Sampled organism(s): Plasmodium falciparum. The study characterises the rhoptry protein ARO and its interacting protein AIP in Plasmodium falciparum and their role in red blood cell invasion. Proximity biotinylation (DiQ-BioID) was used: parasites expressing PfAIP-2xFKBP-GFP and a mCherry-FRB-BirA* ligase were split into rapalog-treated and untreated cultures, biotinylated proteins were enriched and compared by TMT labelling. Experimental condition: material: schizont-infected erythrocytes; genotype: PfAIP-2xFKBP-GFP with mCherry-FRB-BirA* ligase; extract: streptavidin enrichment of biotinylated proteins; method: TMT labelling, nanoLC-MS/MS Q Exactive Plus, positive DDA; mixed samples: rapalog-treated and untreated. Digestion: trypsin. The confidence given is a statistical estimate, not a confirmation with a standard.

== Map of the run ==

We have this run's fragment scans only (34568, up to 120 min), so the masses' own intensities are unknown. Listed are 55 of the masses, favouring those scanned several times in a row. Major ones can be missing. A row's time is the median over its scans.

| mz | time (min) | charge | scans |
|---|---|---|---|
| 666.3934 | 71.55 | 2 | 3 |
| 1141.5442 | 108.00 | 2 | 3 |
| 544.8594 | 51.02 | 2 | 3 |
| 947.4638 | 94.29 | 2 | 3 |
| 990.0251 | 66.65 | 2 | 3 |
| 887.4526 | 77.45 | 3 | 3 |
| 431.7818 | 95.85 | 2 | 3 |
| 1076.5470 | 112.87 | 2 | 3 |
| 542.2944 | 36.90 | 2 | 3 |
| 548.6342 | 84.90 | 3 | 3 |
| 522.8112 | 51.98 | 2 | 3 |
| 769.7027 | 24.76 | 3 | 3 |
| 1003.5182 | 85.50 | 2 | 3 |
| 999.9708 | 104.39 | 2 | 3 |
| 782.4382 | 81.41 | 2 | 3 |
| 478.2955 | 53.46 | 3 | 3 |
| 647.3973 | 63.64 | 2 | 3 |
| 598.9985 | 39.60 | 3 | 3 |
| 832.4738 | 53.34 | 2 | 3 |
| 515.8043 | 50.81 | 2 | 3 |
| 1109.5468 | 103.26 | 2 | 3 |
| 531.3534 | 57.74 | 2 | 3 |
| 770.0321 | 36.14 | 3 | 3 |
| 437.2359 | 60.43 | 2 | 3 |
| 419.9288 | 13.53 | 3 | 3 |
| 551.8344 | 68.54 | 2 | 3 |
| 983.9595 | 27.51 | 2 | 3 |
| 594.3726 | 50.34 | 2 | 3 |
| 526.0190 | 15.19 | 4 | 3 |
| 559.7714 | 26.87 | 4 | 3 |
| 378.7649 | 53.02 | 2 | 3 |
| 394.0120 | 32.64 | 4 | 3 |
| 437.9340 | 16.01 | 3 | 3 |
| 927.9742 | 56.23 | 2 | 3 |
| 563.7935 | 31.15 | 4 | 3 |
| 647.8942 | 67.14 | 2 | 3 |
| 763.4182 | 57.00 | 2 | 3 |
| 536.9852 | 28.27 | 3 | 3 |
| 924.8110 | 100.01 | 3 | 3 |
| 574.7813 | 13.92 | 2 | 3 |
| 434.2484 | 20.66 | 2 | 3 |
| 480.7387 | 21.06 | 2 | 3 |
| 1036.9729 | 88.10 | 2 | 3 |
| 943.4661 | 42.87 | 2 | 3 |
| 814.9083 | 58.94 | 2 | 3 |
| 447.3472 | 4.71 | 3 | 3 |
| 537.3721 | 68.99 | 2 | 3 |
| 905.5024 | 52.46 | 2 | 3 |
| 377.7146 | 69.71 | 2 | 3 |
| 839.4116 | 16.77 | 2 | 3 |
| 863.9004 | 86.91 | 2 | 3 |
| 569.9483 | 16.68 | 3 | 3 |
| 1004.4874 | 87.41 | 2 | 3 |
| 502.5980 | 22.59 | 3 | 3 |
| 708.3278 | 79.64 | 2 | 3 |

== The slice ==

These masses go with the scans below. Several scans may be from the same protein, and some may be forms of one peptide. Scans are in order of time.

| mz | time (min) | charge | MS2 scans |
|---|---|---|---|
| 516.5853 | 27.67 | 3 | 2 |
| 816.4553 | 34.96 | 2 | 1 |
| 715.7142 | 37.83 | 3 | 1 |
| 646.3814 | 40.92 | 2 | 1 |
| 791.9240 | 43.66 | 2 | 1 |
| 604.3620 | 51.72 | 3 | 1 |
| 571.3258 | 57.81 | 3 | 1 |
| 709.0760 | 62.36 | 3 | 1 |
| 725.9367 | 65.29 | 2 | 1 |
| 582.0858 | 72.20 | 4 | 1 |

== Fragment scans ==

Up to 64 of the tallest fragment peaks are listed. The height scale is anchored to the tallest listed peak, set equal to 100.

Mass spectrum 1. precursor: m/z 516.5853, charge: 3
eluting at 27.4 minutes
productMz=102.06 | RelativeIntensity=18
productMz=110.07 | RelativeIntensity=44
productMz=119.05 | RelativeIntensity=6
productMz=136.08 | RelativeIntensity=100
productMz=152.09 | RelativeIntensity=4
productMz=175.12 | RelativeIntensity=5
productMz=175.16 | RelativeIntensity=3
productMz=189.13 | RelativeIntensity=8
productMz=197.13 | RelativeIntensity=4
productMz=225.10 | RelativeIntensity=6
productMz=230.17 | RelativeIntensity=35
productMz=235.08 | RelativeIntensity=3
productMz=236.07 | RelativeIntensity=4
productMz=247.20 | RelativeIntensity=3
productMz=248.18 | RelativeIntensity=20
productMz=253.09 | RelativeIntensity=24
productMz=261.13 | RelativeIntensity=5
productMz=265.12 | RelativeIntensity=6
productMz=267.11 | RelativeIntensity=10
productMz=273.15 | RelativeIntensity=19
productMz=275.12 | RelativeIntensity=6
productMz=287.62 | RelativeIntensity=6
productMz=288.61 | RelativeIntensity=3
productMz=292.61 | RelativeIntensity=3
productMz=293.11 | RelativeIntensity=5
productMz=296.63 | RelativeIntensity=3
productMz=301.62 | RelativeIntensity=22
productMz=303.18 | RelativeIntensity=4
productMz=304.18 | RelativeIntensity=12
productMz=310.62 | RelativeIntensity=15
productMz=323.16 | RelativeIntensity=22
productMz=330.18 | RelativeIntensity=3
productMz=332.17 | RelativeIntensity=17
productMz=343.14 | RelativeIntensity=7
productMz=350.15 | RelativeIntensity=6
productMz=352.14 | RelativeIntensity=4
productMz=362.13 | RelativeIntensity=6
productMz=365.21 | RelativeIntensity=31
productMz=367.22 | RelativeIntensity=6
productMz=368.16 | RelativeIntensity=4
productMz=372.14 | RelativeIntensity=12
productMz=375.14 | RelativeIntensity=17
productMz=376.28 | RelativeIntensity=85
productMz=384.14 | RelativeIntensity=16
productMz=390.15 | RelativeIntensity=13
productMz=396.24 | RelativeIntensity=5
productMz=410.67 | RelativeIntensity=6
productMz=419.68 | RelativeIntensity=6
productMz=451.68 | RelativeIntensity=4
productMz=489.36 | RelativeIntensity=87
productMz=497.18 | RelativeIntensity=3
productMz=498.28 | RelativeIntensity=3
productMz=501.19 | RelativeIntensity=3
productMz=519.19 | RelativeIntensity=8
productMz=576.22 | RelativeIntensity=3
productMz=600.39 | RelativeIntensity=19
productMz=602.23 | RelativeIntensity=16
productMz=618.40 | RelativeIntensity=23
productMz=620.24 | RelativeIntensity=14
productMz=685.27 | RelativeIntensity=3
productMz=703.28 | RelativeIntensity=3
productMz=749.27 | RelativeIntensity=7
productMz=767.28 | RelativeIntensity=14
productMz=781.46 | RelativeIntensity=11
Proposed peptides:
1) DHHETM[Oxidation]YELK[TMT6plex] (99%)
From: Eukaryotic translation initiation factor 3 subunit F, putative (PF3D7_0918300, Q8I2X0)
Fragment ions:
Imm-E	102.06
Imm-H	110.07
Imm-Y	136.08
a2	225.10
tag ion	230.17
b2-H2O	235.08
b2	253.09
YE-CO internal	265.12
HE internal	267.11
HH internal	275.12
YE internal	293.11
b5-H2O 2+	301.62
b5 2+	310.62
HET-H2O internal	350.15
HET internal	368.16
b3-H2O	372.14
b6-H2O 2+	375.14
y1	376.28
b6 2+	384.14
b3	390.15
y2	489.36
b4-H2O	501.19
b4	519.19
y3-H2O	600.39
b5-H2O	602.23
y3	618.40
b5	620.24
b6-CH4SO	703.28
b6-H2O	749.27
b6	767.28
y4	781.46

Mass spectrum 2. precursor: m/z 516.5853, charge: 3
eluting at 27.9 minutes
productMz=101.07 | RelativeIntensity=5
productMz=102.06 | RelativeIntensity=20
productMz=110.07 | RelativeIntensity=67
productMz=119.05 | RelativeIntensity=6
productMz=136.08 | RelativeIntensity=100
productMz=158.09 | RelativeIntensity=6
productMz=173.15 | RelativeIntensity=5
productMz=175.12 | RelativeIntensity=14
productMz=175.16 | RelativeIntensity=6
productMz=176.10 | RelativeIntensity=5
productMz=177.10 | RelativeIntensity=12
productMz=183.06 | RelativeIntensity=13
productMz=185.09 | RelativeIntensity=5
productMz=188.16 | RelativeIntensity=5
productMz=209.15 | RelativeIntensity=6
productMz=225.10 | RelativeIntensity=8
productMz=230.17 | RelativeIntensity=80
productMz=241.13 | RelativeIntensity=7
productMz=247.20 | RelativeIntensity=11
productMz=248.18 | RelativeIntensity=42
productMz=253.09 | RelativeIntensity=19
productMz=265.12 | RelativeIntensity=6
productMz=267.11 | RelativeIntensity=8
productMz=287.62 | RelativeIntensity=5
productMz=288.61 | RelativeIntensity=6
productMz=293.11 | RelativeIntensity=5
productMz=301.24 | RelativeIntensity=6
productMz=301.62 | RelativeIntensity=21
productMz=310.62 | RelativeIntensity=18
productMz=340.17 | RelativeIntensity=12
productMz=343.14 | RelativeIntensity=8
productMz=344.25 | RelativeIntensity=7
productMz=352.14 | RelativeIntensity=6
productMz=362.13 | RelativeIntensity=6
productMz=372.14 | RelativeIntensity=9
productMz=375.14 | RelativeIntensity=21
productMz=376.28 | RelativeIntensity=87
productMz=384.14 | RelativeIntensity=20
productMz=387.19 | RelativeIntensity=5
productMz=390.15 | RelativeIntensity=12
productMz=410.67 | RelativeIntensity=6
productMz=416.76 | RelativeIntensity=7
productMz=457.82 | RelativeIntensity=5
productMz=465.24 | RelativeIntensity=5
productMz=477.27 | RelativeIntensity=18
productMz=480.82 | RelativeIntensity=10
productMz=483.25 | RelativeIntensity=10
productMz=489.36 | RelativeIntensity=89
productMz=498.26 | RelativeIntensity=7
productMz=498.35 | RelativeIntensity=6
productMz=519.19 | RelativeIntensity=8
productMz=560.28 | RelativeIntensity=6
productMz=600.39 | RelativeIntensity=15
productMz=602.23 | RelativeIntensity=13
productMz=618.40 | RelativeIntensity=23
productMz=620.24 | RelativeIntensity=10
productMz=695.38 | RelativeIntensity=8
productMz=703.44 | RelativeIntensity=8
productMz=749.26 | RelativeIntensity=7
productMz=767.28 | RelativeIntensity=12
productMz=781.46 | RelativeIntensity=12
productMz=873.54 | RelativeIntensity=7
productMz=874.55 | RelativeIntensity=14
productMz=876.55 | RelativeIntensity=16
Same precursor as scan 1. The peaks in common include scan 1's b5, b5 2+, b6, b6 2+, y1, y2, y3 and y4.
Proposed peptides:
1) DHHETM[Oxidation]YELK[TMT6plex] (99%)
From: Eukaryotic translation initiation factor 3 subunit F, putative (PF3D7_0918300, Q8I2X0)
Fragment ions:
Imm-E	102.06
Imm-H	110.07
Imm-Y	136.08
a2	225.10
tag ion	230.17
b2	253.09
YE-CO internal	265.12
HE internal	267.11
YE internal	293.11
b5-H2O 2+	301.62
b5 2+	310.62
b3-H2O	372.14
b6-H2O 2+	375.14
y1	376.28
b6 2+	384.14
b3	390.15
y2	489.36
b4	519.19
y3-H2O	600.39
b5-H2O	602.23
y3	618.40
b5	620.24
b6-H2O	749.26
b6	767.28
y4	781.46

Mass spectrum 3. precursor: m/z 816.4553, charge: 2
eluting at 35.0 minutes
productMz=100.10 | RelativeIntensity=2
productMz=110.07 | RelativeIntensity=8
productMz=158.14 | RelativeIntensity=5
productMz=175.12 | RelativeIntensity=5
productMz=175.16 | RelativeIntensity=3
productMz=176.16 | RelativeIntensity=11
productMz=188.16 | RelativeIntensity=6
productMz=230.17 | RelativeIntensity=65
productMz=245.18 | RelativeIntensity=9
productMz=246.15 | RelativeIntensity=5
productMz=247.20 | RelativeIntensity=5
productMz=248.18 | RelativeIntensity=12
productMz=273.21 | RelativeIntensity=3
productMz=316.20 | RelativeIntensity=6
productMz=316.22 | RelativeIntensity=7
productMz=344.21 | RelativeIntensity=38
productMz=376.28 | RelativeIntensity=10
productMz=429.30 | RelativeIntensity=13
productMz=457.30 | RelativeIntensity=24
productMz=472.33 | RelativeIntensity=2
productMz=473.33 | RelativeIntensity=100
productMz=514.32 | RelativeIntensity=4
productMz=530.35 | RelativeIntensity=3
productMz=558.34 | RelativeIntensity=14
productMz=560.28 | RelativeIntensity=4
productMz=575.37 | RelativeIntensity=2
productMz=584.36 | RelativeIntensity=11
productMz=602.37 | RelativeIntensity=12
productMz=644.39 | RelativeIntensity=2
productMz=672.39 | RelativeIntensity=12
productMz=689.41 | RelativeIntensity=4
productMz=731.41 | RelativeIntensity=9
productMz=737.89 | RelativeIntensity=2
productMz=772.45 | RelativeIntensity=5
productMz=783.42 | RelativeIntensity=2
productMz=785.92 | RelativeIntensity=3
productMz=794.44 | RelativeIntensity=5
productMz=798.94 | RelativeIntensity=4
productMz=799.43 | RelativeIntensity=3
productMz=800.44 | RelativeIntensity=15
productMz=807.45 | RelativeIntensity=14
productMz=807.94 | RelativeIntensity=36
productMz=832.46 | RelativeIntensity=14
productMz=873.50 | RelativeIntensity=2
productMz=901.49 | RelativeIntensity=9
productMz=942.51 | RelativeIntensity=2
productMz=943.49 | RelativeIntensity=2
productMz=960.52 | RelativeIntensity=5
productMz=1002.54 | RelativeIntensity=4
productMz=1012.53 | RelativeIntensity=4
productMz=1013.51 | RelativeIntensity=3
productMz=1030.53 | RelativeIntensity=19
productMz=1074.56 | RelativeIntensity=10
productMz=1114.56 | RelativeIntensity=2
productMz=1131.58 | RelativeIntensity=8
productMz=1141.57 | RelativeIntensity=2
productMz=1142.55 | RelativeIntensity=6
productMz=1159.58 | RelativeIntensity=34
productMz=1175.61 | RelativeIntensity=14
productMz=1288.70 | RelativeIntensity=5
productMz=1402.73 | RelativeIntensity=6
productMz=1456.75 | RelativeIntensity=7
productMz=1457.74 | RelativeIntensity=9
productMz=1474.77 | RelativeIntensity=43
Proposed peptides:
1) [TMT6plex]-NLTNQTEEPK[TMT6plex] (99%)
From: Parasite-infected erythrocyte surface protein (PF3D7_0103900, Q8I2A1)
Fragment ions:
tag ion	230.17
a1	316.22
b1	344.21
y1	376.28
a2	429.30
b2	457.30
y2	473.33
a3	530.35
b3	558.34
y3-H2O	584.36
y3	602.37
a4	644.39
b4	672.39
y4	731.41
a5	772.45
b5-NH3	783.42
b5	800.44
precursor-H2O 2+	807.45
precursor-NH3 2+	807.94
y5	832.46
a6	873.50
b6	901.49
y6-H2O	942.51
y6-NH3	943.49
y6	960.52
a7	1002.54
b7-H2O	1012.53
b7-NH3	1013.51
b7	1030.53
y7	1074.56
a8	1131.58
b8-H2O	1141.57
b8-NH3	1142.55
b8	1159.58
y8	1175.61
y9	1288.70

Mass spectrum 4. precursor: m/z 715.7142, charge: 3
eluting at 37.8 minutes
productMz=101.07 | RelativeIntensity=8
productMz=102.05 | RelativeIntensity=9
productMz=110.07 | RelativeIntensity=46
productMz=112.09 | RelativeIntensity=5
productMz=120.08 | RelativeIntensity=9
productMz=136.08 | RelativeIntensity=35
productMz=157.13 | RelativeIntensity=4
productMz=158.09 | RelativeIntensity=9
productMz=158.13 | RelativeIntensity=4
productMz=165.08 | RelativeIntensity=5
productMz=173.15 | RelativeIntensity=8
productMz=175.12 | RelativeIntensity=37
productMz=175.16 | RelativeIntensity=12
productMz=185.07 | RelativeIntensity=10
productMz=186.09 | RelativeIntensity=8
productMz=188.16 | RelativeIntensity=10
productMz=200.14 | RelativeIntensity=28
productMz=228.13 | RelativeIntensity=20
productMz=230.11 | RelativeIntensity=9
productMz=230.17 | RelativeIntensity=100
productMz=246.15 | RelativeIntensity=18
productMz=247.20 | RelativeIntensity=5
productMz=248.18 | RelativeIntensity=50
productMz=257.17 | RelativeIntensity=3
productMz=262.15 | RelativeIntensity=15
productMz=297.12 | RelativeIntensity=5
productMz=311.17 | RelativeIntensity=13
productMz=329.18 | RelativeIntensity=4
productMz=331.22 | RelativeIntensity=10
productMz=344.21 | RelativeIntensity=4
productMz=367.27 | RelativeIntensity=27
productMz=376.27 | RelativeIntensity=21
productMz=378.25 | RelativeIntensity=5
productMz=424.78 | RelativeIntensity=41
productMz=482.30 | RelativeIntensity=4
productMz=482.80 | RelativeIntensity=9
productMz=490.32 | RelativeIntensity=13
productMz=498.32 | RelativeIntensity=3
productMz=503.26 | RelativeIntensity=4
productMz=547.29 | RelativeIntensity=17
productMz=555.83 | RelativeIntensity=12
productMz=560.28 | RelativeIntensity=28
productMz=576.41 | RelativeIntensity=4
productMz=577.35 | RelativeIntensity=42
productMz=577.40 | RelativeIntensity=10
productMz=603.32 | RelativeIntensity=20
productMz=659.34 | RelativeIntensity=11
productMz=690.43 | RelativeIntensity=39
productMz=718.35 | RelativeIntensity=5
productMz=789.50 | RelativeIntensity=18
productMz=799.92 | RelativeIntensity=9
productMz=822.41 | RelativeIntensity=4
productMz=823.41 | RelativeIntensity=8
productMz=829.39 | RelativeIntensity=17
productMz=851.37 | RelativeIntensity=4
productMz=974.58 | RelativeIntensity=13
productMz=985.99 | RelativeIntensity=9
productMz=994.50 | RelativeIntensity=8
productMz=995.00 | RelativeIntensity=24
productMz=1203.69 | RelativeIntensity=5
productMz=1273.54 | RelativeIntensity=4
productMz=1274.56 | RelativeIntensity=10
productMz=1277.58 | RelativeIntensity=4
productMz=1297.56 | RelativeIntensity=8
Proposed peptides:
1) [TMT6plex]-TTDGNSTEFN[Deamidated]DK[TMT6plex]K[TMT6plex] (99%)
From: Uncharacterized protein MAL13P1.336 (MAL13P1.336, Q8ID39)
Fragment ions:
Imm-E	102.05
Imm-F	120.08
tag ion	230.17
b1	331.22
y2 2+	367.27
y1	376.27
y3 2+	424.78
y4 2+	482.30
b3	547.29
y5 2+	555.83
b5	718.35
y10 2+	799.92
b10	1297.56

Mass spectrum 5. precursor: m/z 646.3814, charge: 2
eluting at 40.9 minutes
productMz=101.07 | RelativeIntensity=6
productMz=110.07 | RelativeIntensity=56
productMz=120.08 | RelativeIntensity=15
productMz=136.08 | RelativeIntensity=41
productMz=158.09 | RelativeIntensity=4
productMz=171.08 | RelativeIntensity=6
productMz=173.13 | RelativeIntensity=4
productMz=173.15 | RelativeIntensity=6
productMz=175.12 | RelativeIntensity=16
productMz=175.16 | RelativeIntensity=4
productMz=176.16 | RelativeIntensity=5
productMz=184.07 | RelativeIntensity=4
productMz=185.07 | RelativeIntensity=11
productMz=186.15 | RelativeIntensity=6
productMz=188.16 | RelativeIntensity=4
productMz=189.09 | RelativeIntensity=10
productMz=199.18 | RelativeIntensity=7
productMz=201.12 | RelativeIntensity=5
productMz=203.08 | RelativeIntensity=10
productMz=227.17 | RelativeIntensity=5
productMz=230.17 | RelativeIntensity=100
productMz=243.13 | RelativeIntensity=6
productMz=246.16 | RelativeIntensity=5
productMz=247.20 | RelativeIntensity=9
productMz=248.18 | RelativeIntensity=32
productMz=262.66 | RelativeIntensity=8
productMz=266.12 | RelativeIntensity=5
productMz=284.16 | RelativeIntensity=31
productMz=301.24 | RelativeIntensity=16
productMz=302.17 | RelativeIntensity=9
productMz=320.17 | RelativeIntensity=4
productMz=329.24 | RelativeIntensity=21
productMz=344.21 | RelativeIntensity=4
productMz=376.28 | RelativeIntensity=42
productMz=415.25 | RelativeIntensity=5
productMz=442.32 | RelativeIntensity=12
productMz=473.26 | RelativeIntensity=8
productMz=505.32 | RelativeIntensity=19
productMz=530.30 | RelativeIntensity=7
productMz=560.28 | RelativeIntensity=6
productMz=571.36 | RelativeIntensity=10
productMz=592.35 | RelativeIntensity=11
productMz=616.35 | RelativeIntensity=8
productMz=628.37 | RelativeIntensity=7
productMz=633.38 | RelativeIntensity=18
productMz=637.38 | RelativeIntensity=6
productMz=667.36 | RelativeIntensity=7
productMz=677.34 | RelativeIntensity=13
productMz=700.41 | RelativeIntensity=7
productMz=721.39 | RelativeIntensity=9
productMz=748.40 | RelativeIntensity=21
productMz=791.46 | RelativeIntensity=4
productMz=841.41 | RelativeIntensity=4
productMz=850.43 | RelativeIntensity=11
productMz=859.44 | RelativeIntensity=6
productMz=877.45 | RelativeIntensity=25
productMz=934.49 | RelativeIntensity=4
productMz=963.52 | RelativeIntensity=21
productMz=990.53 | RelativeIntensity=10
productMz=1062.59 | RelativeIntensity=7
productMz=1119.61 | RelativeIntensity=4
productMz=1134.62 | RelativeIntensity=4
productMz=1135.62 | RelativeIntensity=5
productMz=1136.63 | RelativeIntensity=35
Proposed peptides:
1) [TMT6plex]-VIEESEK[TMT6plex] (99%)
From: RNA-binding protein, putative (PF3D7_1310700, Q8IEK9)
Fragment ions:
tag ion	230.17
a1	301.24
b1	329.24
y1	376.28
b2	442.32
y6-H2O 2+	473.26
y2	505.32
b3	571.36
y3	592.35
precursor-H2O 2+	637.38
b4	700.41
y4	721.39
y5	850.43
y6	963.52

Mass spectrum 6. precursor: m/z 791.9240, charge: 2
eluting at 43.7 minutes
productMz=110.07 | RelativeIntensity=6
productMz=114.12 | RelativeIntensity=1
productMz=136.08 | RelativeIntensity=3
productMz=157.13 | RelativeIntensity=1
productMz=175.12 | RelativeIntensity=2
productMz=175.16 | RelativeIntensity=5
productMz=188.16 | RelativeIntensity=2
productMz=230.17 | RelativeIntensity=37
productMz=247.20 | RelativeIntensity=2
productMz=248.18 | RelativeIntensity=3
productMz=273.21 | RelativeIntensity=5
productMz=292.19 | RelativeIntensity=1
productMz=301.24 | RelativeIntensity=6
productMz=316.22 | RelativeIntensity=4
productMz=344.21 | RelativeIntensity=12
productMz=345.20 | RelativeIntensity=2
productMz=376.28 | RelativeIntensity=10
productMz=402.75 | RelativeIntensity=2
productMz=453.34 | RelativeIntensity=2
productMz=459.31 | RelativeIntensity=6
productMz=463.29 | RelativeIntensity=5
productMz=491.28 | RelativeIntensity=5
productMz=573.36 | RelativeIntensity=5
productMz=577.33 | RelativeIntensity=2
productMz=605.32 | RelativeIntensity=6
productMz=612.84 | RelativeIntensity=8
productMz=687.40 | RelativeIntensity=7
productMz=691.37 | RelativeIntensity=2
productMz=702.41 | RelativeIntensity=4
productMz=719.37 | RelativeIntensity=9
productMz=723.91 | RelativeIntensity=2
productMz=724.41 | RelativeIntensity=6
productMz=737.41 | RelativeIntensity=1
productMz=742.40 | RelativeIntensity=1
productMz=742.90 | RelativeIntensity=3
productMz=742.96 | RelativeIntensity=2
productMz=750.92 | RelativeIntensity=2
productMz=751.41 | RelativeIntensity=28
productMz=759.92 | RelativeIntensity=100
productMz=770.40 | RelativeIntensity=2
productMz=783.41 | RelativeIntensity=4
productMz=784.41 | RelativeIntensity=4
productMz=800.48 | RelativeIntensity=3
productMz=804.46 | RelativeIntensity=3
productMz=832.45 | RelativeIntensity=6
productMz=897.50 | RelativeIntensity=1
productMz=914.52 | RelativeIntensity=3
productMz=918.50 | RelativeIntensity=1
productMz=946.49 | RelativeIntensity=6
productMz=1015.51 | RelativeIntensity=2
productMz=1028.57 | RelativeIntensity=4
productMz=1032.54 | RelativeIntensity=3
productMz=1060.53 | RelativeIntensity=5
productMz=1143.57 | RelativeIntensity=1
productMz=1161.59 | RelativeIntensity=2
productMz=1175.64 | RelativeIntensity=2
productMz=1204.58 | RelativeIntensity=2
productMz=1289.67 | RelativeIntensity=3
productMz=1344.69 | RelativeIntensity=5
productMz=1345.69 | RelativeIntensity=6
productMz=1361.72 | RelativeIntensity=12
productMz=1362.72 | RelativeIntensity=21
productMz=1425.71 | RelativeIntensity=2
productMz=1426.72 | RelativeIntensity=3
Proposed peptides:
1) [TMT6plex]-NFNNLNNM[Oxidation]K[TMT6plex] (99%)
From: Uncharacterized protein MAL13P1.336 (MAL13P1.336, Q8ID39)
Fragment ions:
tag ion	230.17
a1	316.22
b1	344.21
y1	376.28
y2-CH4SO	459.31
a2	463.29
b2	491.28
y3-CH4SO	573.36
a3	577.33
b3	605.32
y4-CH4SO	687.40
a4	691.37
b4	719.37
precursor-CH4SO 2+	759.92
precursor-NH3 2+	783.41
y5-CH4SO	800.48
a5	804.46
b5	832.45
y6-CH4SO	914.52
a6	918.50
b6	946.49
y7-CH4SO	1028.57
a7	1032.54
b7	1060.53
b8-CH4SO	1143.57
y8-CH4SO	1175.64

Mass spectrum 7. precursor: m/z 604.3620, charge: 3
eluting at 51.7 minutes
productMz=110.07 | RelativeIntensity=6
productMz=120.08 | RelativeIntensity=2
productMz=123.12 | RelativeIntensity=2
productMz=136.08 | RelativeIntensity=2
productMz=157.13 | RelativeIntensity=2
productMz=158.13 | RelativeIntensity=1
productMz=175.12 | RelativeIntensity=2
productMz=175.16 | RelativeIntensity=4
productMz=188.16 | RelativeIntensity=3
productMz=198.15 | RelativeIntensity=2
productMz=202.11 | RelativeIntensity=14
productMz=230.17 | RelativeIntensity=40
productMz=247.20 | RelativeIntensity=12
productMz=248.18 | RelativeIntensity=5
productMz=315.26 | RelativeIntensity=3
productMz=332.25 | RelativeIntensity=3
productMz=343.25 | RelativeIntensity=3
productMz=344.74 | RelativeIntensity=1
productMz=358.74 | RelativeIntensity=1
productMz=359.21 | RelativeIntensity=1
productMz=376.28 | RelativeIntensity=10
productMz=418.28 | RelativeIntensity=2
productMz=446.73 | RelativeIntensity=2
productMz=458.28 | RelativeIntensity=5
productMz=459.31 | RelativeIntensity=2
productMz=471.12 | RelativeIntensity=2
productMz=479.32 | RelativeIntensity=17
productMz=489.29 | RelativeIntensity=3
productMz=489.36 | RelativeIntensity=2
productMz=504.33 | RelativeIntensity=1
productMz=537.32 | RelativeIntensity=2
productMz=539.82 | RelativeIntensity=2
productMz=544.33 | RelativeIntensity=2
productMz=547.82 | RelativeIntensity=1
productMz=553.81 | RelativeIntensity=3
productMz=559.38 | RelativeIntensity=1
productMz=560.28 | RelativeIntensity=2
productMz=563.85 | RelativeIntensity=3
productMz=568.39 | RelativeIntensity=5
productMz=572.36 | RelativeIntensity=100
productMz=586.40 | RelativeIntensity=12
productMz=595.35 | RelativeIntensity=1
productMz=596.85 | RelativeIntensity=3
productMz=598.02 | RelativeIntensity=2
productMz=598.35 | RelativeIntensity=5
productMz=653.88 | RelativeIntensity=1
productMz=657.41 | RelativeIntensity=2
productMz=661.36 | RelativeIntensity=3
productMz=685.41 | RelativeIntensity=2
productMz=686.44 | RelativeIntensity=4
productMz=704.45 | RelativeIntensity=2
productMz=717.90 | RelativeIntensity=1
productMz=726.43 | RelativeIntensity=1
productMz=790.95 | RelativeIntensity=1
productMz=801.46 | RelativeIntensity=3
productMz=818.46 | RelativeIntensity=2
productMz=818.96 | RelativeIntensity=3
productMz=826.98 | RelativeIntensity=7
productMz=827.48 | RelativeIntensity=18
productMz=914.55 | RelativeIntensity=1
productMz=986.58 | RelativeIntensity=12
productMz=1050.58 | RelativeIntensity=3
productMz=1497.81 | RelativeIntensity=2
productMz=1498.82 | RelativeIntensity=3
Proposed peptides:
1) [TMT6plex]-EK[TMT6plex]FNETNLK[TMT6plex] via the M+1 peak (80%)
From: 60S ribosomal export protein NMD3, putative (PF3D7_0729300, Q8IBG6), if the peptide is right
Fragment ions:
Imm-F	120.08
tag ion	230.17
b2 2+	358.74
b1	359.21
y1	376.28
b4 2+	489.29
y2	489.36
b5 2+	553.81
precursor-H2O 3+	598.02
precursor-NH3 3+	598.35
b7 2+	661.36
y4-H2O	686.44
y4	704.45
b8 2+	717.90
y8 2+	726.43

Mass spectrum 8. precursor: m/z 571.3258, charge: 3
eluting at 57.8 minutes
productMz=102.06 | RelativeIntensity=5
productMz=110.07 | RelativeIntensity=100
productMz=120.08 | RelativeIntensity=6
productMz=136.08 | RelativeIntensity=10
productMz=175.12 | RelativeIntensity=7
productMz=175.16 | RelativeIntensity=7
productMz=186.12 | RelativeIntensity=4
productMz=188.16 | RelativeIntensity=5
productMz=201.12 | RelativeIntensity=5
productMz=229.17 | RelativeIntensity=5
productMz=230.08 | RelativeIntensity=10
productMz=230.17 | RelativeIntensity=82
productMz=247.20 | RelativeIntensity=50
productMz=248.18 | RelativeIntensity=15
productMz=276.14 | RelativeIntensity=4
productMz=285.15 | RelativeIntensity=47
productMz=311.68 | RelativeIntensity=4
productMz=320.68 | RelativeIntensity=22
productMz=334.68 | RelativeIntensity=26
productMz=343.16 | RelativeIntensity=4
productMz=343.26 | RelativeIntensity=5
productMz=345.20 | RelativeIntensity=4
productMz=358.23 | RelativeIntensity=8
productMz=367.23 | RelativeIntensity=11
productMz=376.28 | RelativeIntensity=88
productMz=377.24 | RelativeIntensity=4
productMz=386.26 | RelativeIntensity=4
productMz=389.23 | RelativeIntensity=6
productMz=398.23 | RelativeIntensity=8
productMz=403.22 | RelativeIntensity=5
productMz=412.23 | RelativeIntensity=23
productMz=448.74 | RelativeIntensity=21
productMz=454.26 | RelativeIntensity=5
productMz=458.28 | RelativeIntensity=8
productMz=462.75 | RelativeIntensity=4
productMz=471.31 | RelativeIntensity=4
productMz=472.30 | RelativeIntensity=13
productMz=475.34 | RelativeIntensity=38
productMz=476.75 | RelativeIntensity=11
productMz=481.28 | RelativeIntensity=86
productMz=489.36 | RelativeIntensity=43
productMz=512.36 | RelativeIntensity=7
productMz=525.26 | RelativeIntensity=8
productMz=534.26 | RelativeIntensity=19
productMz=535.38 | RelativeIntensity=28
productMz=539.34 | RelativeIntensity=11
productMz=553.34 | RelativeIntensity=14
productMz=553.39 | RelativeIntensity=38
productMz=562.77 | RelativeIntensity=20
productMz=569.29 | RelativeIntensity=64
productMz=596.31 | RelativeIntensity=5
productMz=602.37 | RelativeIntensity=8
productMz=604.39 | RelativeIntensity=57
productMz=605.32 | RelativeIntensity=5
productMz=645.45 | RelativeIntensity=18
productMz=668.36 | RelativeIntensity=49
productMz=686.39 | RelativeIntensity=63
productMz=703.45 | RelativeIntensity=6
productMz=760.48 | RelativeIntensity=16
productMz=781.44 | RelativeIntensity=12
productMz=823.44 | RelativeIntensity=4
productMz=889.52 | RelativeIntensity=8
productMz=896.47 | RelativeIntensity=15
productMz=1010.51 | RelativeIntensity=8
Proposed peptides:
1) [TMT6plex]-IEVDHEDGIVK[TMT6plex] (99%)
From: Splicing factor 3B subunit 3, putative (PF3D7_1234800, Q8I574)
Fragment ions:
Imm-E	102.06
Imm-H	110.07
tag ion	230.17
b1	343.26
y1	376.28
b5-H2O 2+	403.22
b5 2+	412.23
b2	472.30
y2	475.34
b6 2+	476.75
b7-H2O 2+	525.26
b7 2+	534.26
b8 2+	562.77
y4	645.45
b4	686.39
y5	760.48
b5	823.44
y6	889.52

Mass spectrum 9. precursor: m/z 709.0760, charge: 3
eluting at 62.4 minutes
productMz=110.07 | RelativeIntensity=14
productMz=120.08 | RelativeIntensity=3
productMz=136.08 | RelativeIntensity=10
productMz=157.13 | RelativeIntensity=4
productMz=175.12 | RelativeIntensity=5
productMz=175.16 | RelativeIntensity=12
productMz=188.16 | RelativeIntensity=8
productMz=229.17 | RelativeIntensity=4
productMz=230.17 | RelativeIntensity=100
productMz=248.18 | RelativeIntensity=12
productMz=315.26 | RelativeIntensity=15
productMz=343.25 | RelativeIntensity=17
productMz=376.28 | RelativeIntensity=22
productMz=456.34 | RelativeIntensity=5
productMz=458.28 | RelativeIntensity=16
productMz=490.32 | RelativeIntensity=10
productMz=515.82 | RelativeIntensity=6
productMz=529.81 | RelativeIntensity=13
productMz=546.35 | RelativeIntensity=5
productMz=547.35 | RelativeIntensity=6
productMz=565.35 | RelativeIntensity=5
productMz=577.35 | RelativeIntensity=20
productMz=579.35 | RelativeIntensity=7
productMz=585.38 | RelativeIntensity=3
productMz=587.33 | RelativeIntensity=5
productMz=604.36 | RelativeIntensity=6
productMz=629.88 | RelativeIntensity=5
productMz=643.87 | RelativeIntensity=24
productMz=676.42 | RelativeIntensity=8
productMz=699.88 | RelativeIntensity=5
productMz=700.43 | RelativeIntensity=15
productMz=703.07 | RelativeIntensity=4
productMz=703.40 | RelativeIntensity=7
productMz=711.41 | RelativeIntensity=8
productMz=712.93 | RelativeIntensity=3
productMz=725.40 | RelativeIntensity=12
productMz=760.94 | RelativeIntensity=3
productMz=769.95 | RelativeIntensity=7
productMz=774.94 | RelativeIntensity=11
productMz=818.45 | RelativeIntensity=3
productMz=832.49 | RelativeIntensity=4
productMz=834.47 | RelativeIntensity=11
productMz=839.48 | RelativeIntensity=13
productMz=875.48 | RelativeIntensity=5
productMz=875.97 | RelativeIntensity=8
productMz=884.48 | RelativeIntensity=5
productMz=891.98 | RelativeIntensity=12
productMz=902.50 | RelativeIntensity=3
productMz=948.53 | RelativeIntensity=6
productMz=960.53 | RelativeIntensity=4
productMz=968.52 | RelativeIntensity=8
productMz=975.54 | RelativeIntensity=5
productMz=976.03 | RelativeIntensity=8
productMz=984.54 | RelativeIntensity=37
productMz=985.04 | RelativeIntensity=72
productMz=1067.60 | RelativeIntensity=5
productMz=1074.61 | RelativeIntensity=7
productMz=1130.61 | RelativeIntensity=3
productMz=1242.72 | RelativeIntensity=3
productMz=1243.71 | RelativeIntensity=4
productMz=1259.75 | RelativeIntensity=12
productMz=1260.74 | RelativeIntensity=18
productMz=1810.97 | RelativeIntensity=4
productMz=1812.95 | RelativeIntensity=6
Proposed peptides:
1) [TMT6plex]-IDENK[TMT6plex]VEYVSNK[TMT6plex] (99%)
From: WD repeat-containing protein, putative (PF3D7_1004200, Q8IJZ5)
Fragment ions:
Imm-Y	136.08
tag ion	230.17
a1	315.26
b1	343.25
y1	376.28
b2	458.28
y2	490.32
b5 2+	529.81
y3	577.35
b6 2+	579.35
b3	587.33
b7 2+	643.87
y4	676.42
precursor-H2O 3+	703.07
precursor-NH3 3+	703.40
y8 2+	712.93
b8 2+	725.40
y9-H2O 2+	760.94
y9 2+	769.95
b9 2+	774.94
b10 2+	818.45
y10 2+	834.47
y5	839.48
b11 2+	875.48
y11 2+	891.98
y6	968.52
y7	1067.60

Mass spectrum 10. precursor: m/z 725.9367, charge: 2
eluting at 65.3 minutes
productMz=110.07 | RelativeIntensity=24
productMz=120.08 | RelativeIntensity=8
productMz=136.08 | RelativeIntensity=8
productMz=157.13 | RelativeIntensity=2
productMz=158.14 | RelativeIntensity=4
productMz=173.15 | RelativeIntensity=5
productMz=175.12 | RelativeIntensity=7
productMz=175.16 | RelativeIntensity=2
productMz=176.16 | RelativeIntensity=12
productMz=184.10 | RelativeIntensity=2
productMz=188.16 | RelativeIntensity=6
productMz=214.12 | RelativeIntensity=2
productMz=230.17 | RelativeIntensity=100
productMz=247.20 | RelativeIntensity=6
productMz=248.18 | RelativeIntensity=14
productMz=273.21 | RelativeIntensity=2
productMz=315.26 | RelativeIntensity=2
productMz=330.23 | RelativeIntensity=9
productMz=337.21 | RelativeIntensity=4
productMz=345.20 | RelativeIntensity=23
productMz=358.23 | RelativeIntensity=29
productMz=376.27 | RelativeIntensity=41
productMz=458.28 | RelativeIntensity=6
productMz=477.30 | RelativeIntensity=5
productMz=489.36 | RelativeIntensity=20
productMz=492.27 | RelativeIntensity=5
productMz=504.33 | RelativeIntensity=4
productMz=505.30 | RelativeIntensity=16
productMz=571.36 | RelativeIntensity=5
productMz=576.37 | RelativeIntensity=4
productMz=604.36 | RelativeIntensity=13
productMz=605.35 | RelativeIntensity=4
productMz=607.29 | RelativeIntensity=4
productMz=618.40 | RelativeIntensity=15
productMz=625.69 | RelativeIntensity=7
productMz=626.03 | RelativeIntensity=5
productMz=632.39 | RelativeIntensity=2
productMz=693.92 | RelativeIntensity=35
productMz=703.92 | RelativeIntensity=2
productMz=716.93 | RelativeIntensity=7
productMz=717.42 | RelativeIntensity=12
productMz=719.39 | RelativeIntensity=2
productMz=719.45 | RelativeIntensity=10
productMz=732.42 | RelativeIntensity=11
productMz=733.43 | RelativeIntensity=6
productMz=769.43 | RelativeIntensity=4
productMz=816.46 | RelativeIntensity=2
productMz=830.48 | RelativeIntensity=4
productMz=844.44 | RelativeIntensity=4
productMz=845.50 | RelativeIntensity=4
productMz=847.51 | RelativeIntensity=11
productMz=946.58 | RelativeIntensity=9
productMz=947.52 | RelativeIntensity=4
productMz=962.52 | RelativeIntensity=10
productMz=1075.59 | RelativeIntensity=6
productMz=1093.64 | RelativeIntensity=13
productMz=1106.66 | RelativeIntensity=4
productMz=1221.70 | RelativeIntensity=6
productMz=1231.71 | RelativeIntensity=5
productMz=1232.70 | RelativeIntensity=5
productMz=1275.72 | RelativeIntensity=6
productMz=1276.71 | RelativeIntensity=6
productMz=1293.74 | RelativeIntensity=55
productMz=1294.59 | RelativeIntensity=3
Proposed peptides:
1) [TMT6plex]-QFVQTELK[TMT6plex] (99%)
From: Parasite-infected erythrocyte surface protein (PF3D7_0103900, Q8I2A1)
Fragment ions:
Imm-F	120.08
tag ion	230.17
a1	330.23
b1	358.23
y1	376.27
a2	477.30
y2	489.36
b2	505.30
a3	576.37
b3	604.36
y3	618.40
precursor-H2O 2+	716.93
precursor-NH3 2+	717.42
y4	719.45
b4	732.42
y5-NH3	830.48
y5	847.51
y6	946.58
b6	962.52
b7	1075.59
y7	1093.64

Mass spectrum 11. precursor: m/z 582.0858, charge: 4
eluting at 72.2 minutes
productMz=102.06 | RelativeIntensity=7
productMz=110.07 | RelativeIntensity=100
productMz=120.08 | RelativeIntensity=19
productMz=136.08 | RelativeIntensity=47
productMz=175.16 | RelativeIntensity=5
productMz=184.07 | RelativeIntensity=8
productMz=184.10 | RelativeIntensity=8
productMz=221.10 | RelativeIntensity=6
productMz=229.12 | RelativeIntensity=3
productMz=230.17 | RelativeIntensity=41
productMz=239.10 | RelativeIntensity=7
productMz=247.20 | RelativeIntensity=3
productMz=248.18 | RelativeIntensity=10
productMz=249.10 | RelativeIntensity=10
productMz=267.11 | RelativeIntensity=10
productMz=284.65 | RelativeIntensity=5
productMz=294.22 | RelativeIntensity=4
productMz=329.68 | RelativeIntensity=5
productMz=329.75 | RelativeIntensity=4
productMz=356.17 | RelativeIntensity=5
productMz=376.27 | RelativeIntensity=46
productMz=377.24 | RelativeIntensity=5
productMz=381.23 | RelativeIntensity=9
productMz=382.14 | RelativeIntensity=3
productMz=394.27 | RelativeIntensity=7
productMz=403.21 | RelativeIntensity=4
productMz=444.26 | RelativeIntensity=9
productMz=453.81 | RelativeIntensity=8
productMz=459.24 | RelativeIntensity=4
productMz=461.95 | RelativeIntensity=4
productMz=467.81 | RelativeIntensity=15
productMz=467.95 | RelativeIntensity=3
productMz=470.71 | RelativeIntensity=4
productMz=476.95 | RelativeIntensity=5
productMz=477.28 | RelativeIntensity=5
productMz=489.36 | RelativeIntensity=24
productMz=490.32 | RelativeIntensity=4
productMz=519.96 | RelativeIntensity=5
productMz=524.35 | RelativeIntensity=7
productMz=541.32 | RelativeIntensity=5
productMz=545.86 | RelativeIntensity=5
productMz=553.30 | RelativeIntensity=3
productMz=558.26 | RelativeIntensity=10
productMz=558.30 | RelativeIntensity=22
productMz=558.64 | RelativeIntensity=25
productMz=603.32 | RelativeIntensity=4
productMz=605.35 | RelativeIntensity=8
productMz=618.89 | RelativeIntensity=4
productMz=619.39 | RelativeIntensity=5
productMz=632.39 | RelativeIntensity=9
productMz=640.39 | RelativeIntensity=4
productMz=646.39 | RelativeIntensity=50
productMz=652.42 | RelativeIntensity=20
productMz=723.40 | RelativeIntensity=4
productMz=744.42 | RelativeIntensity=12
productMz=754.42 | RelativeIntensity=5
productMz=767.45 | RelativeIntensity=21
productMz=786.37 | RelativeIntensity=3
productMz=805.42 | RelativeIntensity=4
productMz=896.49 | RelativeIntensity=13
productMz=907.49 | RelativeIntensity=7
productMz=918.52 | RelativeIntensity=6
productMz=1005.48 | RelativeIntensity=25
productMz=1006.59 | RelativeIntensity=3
Proposed peptides:
1) [TMT6plex]-K[TMT6plex]VTFIDEHEDYIK[TMT6plex] via the M+1 peak (99%)
From: 60S ribosomal export protein NMD3, putative (PF3D7_0729300, Q8IBG6)
Fragment ions:
Imm-E	102.06
Imm-H	110.07
Imm-F	120.08
Imm-Y	136.08
ID internal	229.12
tag ion	230.17
EH-H2O internal	249.10
EH internal	267.11
b1 2+	294.22
y1	376.27
DEH internal	382.14
b3 2+	394.27
b4 2+	467.81
b8 3+	476.95
b8 3+ isotope	477.28
y2	489.36
b9 3+	519.96
b5 2+	524.35
b10 3+	558.30
b10 3+ isotope	558.64
b7 2+	646.39
y3	652.42
y4	767.45
y5	896.49

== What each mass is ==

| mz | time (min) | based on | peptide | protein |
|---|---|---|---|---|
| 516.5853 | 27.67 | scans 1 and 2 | DHHETM[Oxidation]YELK[TMT6plex] | Eukaryotic translation initiation factor 3 subunit F, putative (Q8I2X0) |
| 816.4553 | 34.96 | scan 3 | [TMT6plex]-NLTNQTEEPK[TMT6plex] | Parasite-infected erythrocyte surface protein (Q8I2A1) |
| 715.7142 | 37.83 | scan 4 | [TMT6plex]-TTDGNSTEFN[Deamidated]DK[TMT6plex]K[TMT6plex] | MAL13P1.336 |
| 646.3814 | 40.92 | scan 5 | [TMT6plex]-VIEESEK[TMT6plex] | RNA-binding protein, putative (Q8IEK9) |
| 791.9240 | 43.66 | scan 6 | [TMT6plex]-NFNNLNNM[Oxidation]K[TMT6plex] | MAL13P1.336 |
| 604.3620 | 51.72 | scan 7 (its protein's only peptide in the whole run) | [TMT6plex]-EK[TMT6plex]FNETNLK[TMT6plex] via the M+1 peak (uncertain) | 60S ribosomal export protein NMD3, putative (Q8IBG6), if the peptide is right (rests on one peptide) |
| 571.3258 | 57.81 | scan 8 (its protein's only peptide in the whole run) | [TMT6plex]-IEVDHEDGIVK[TMT6plex] | Splicing factor 3B subunit 3, putative (Q8I574) (rests on one peptide) |
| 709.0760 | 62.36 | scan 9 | [TMT6plex]-IDENK[TMT6plex]VEYVSNK[TMT6plex] | WD repeat-containing protein, putative (Q8IJZ5) |
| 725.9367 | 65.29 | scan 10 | [TMT6plex]-QFVQTELK[TMT6plex] | Parasite-infected erythrocyte surface protein (Q8I2A1) |
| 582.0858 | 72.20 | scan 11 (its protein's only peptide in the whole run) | [TMT6plex]-K[TMT6plex]VTFIDEHEDYIK[TMT6plex] via the M+1 peak | 60S ribosomal export protein NMD3, putative (Q8IBG6) (rests on one peptide) |

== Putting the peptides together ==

- Scans 3 and 10: 2 peptides of Parasite-infected erythrocyte surface protein (PF3D7_0103900, Q8I2A1). These scans cover residues 457-464 and 469-478 of its 575 residues.
- Scans 4 and 6: 2 peptides of Uncharacterized protein MAL13P1.336 (MAL13P1.336, Q8ID39). These scans cover residues 157-169 and 569-577 of its 685 residues.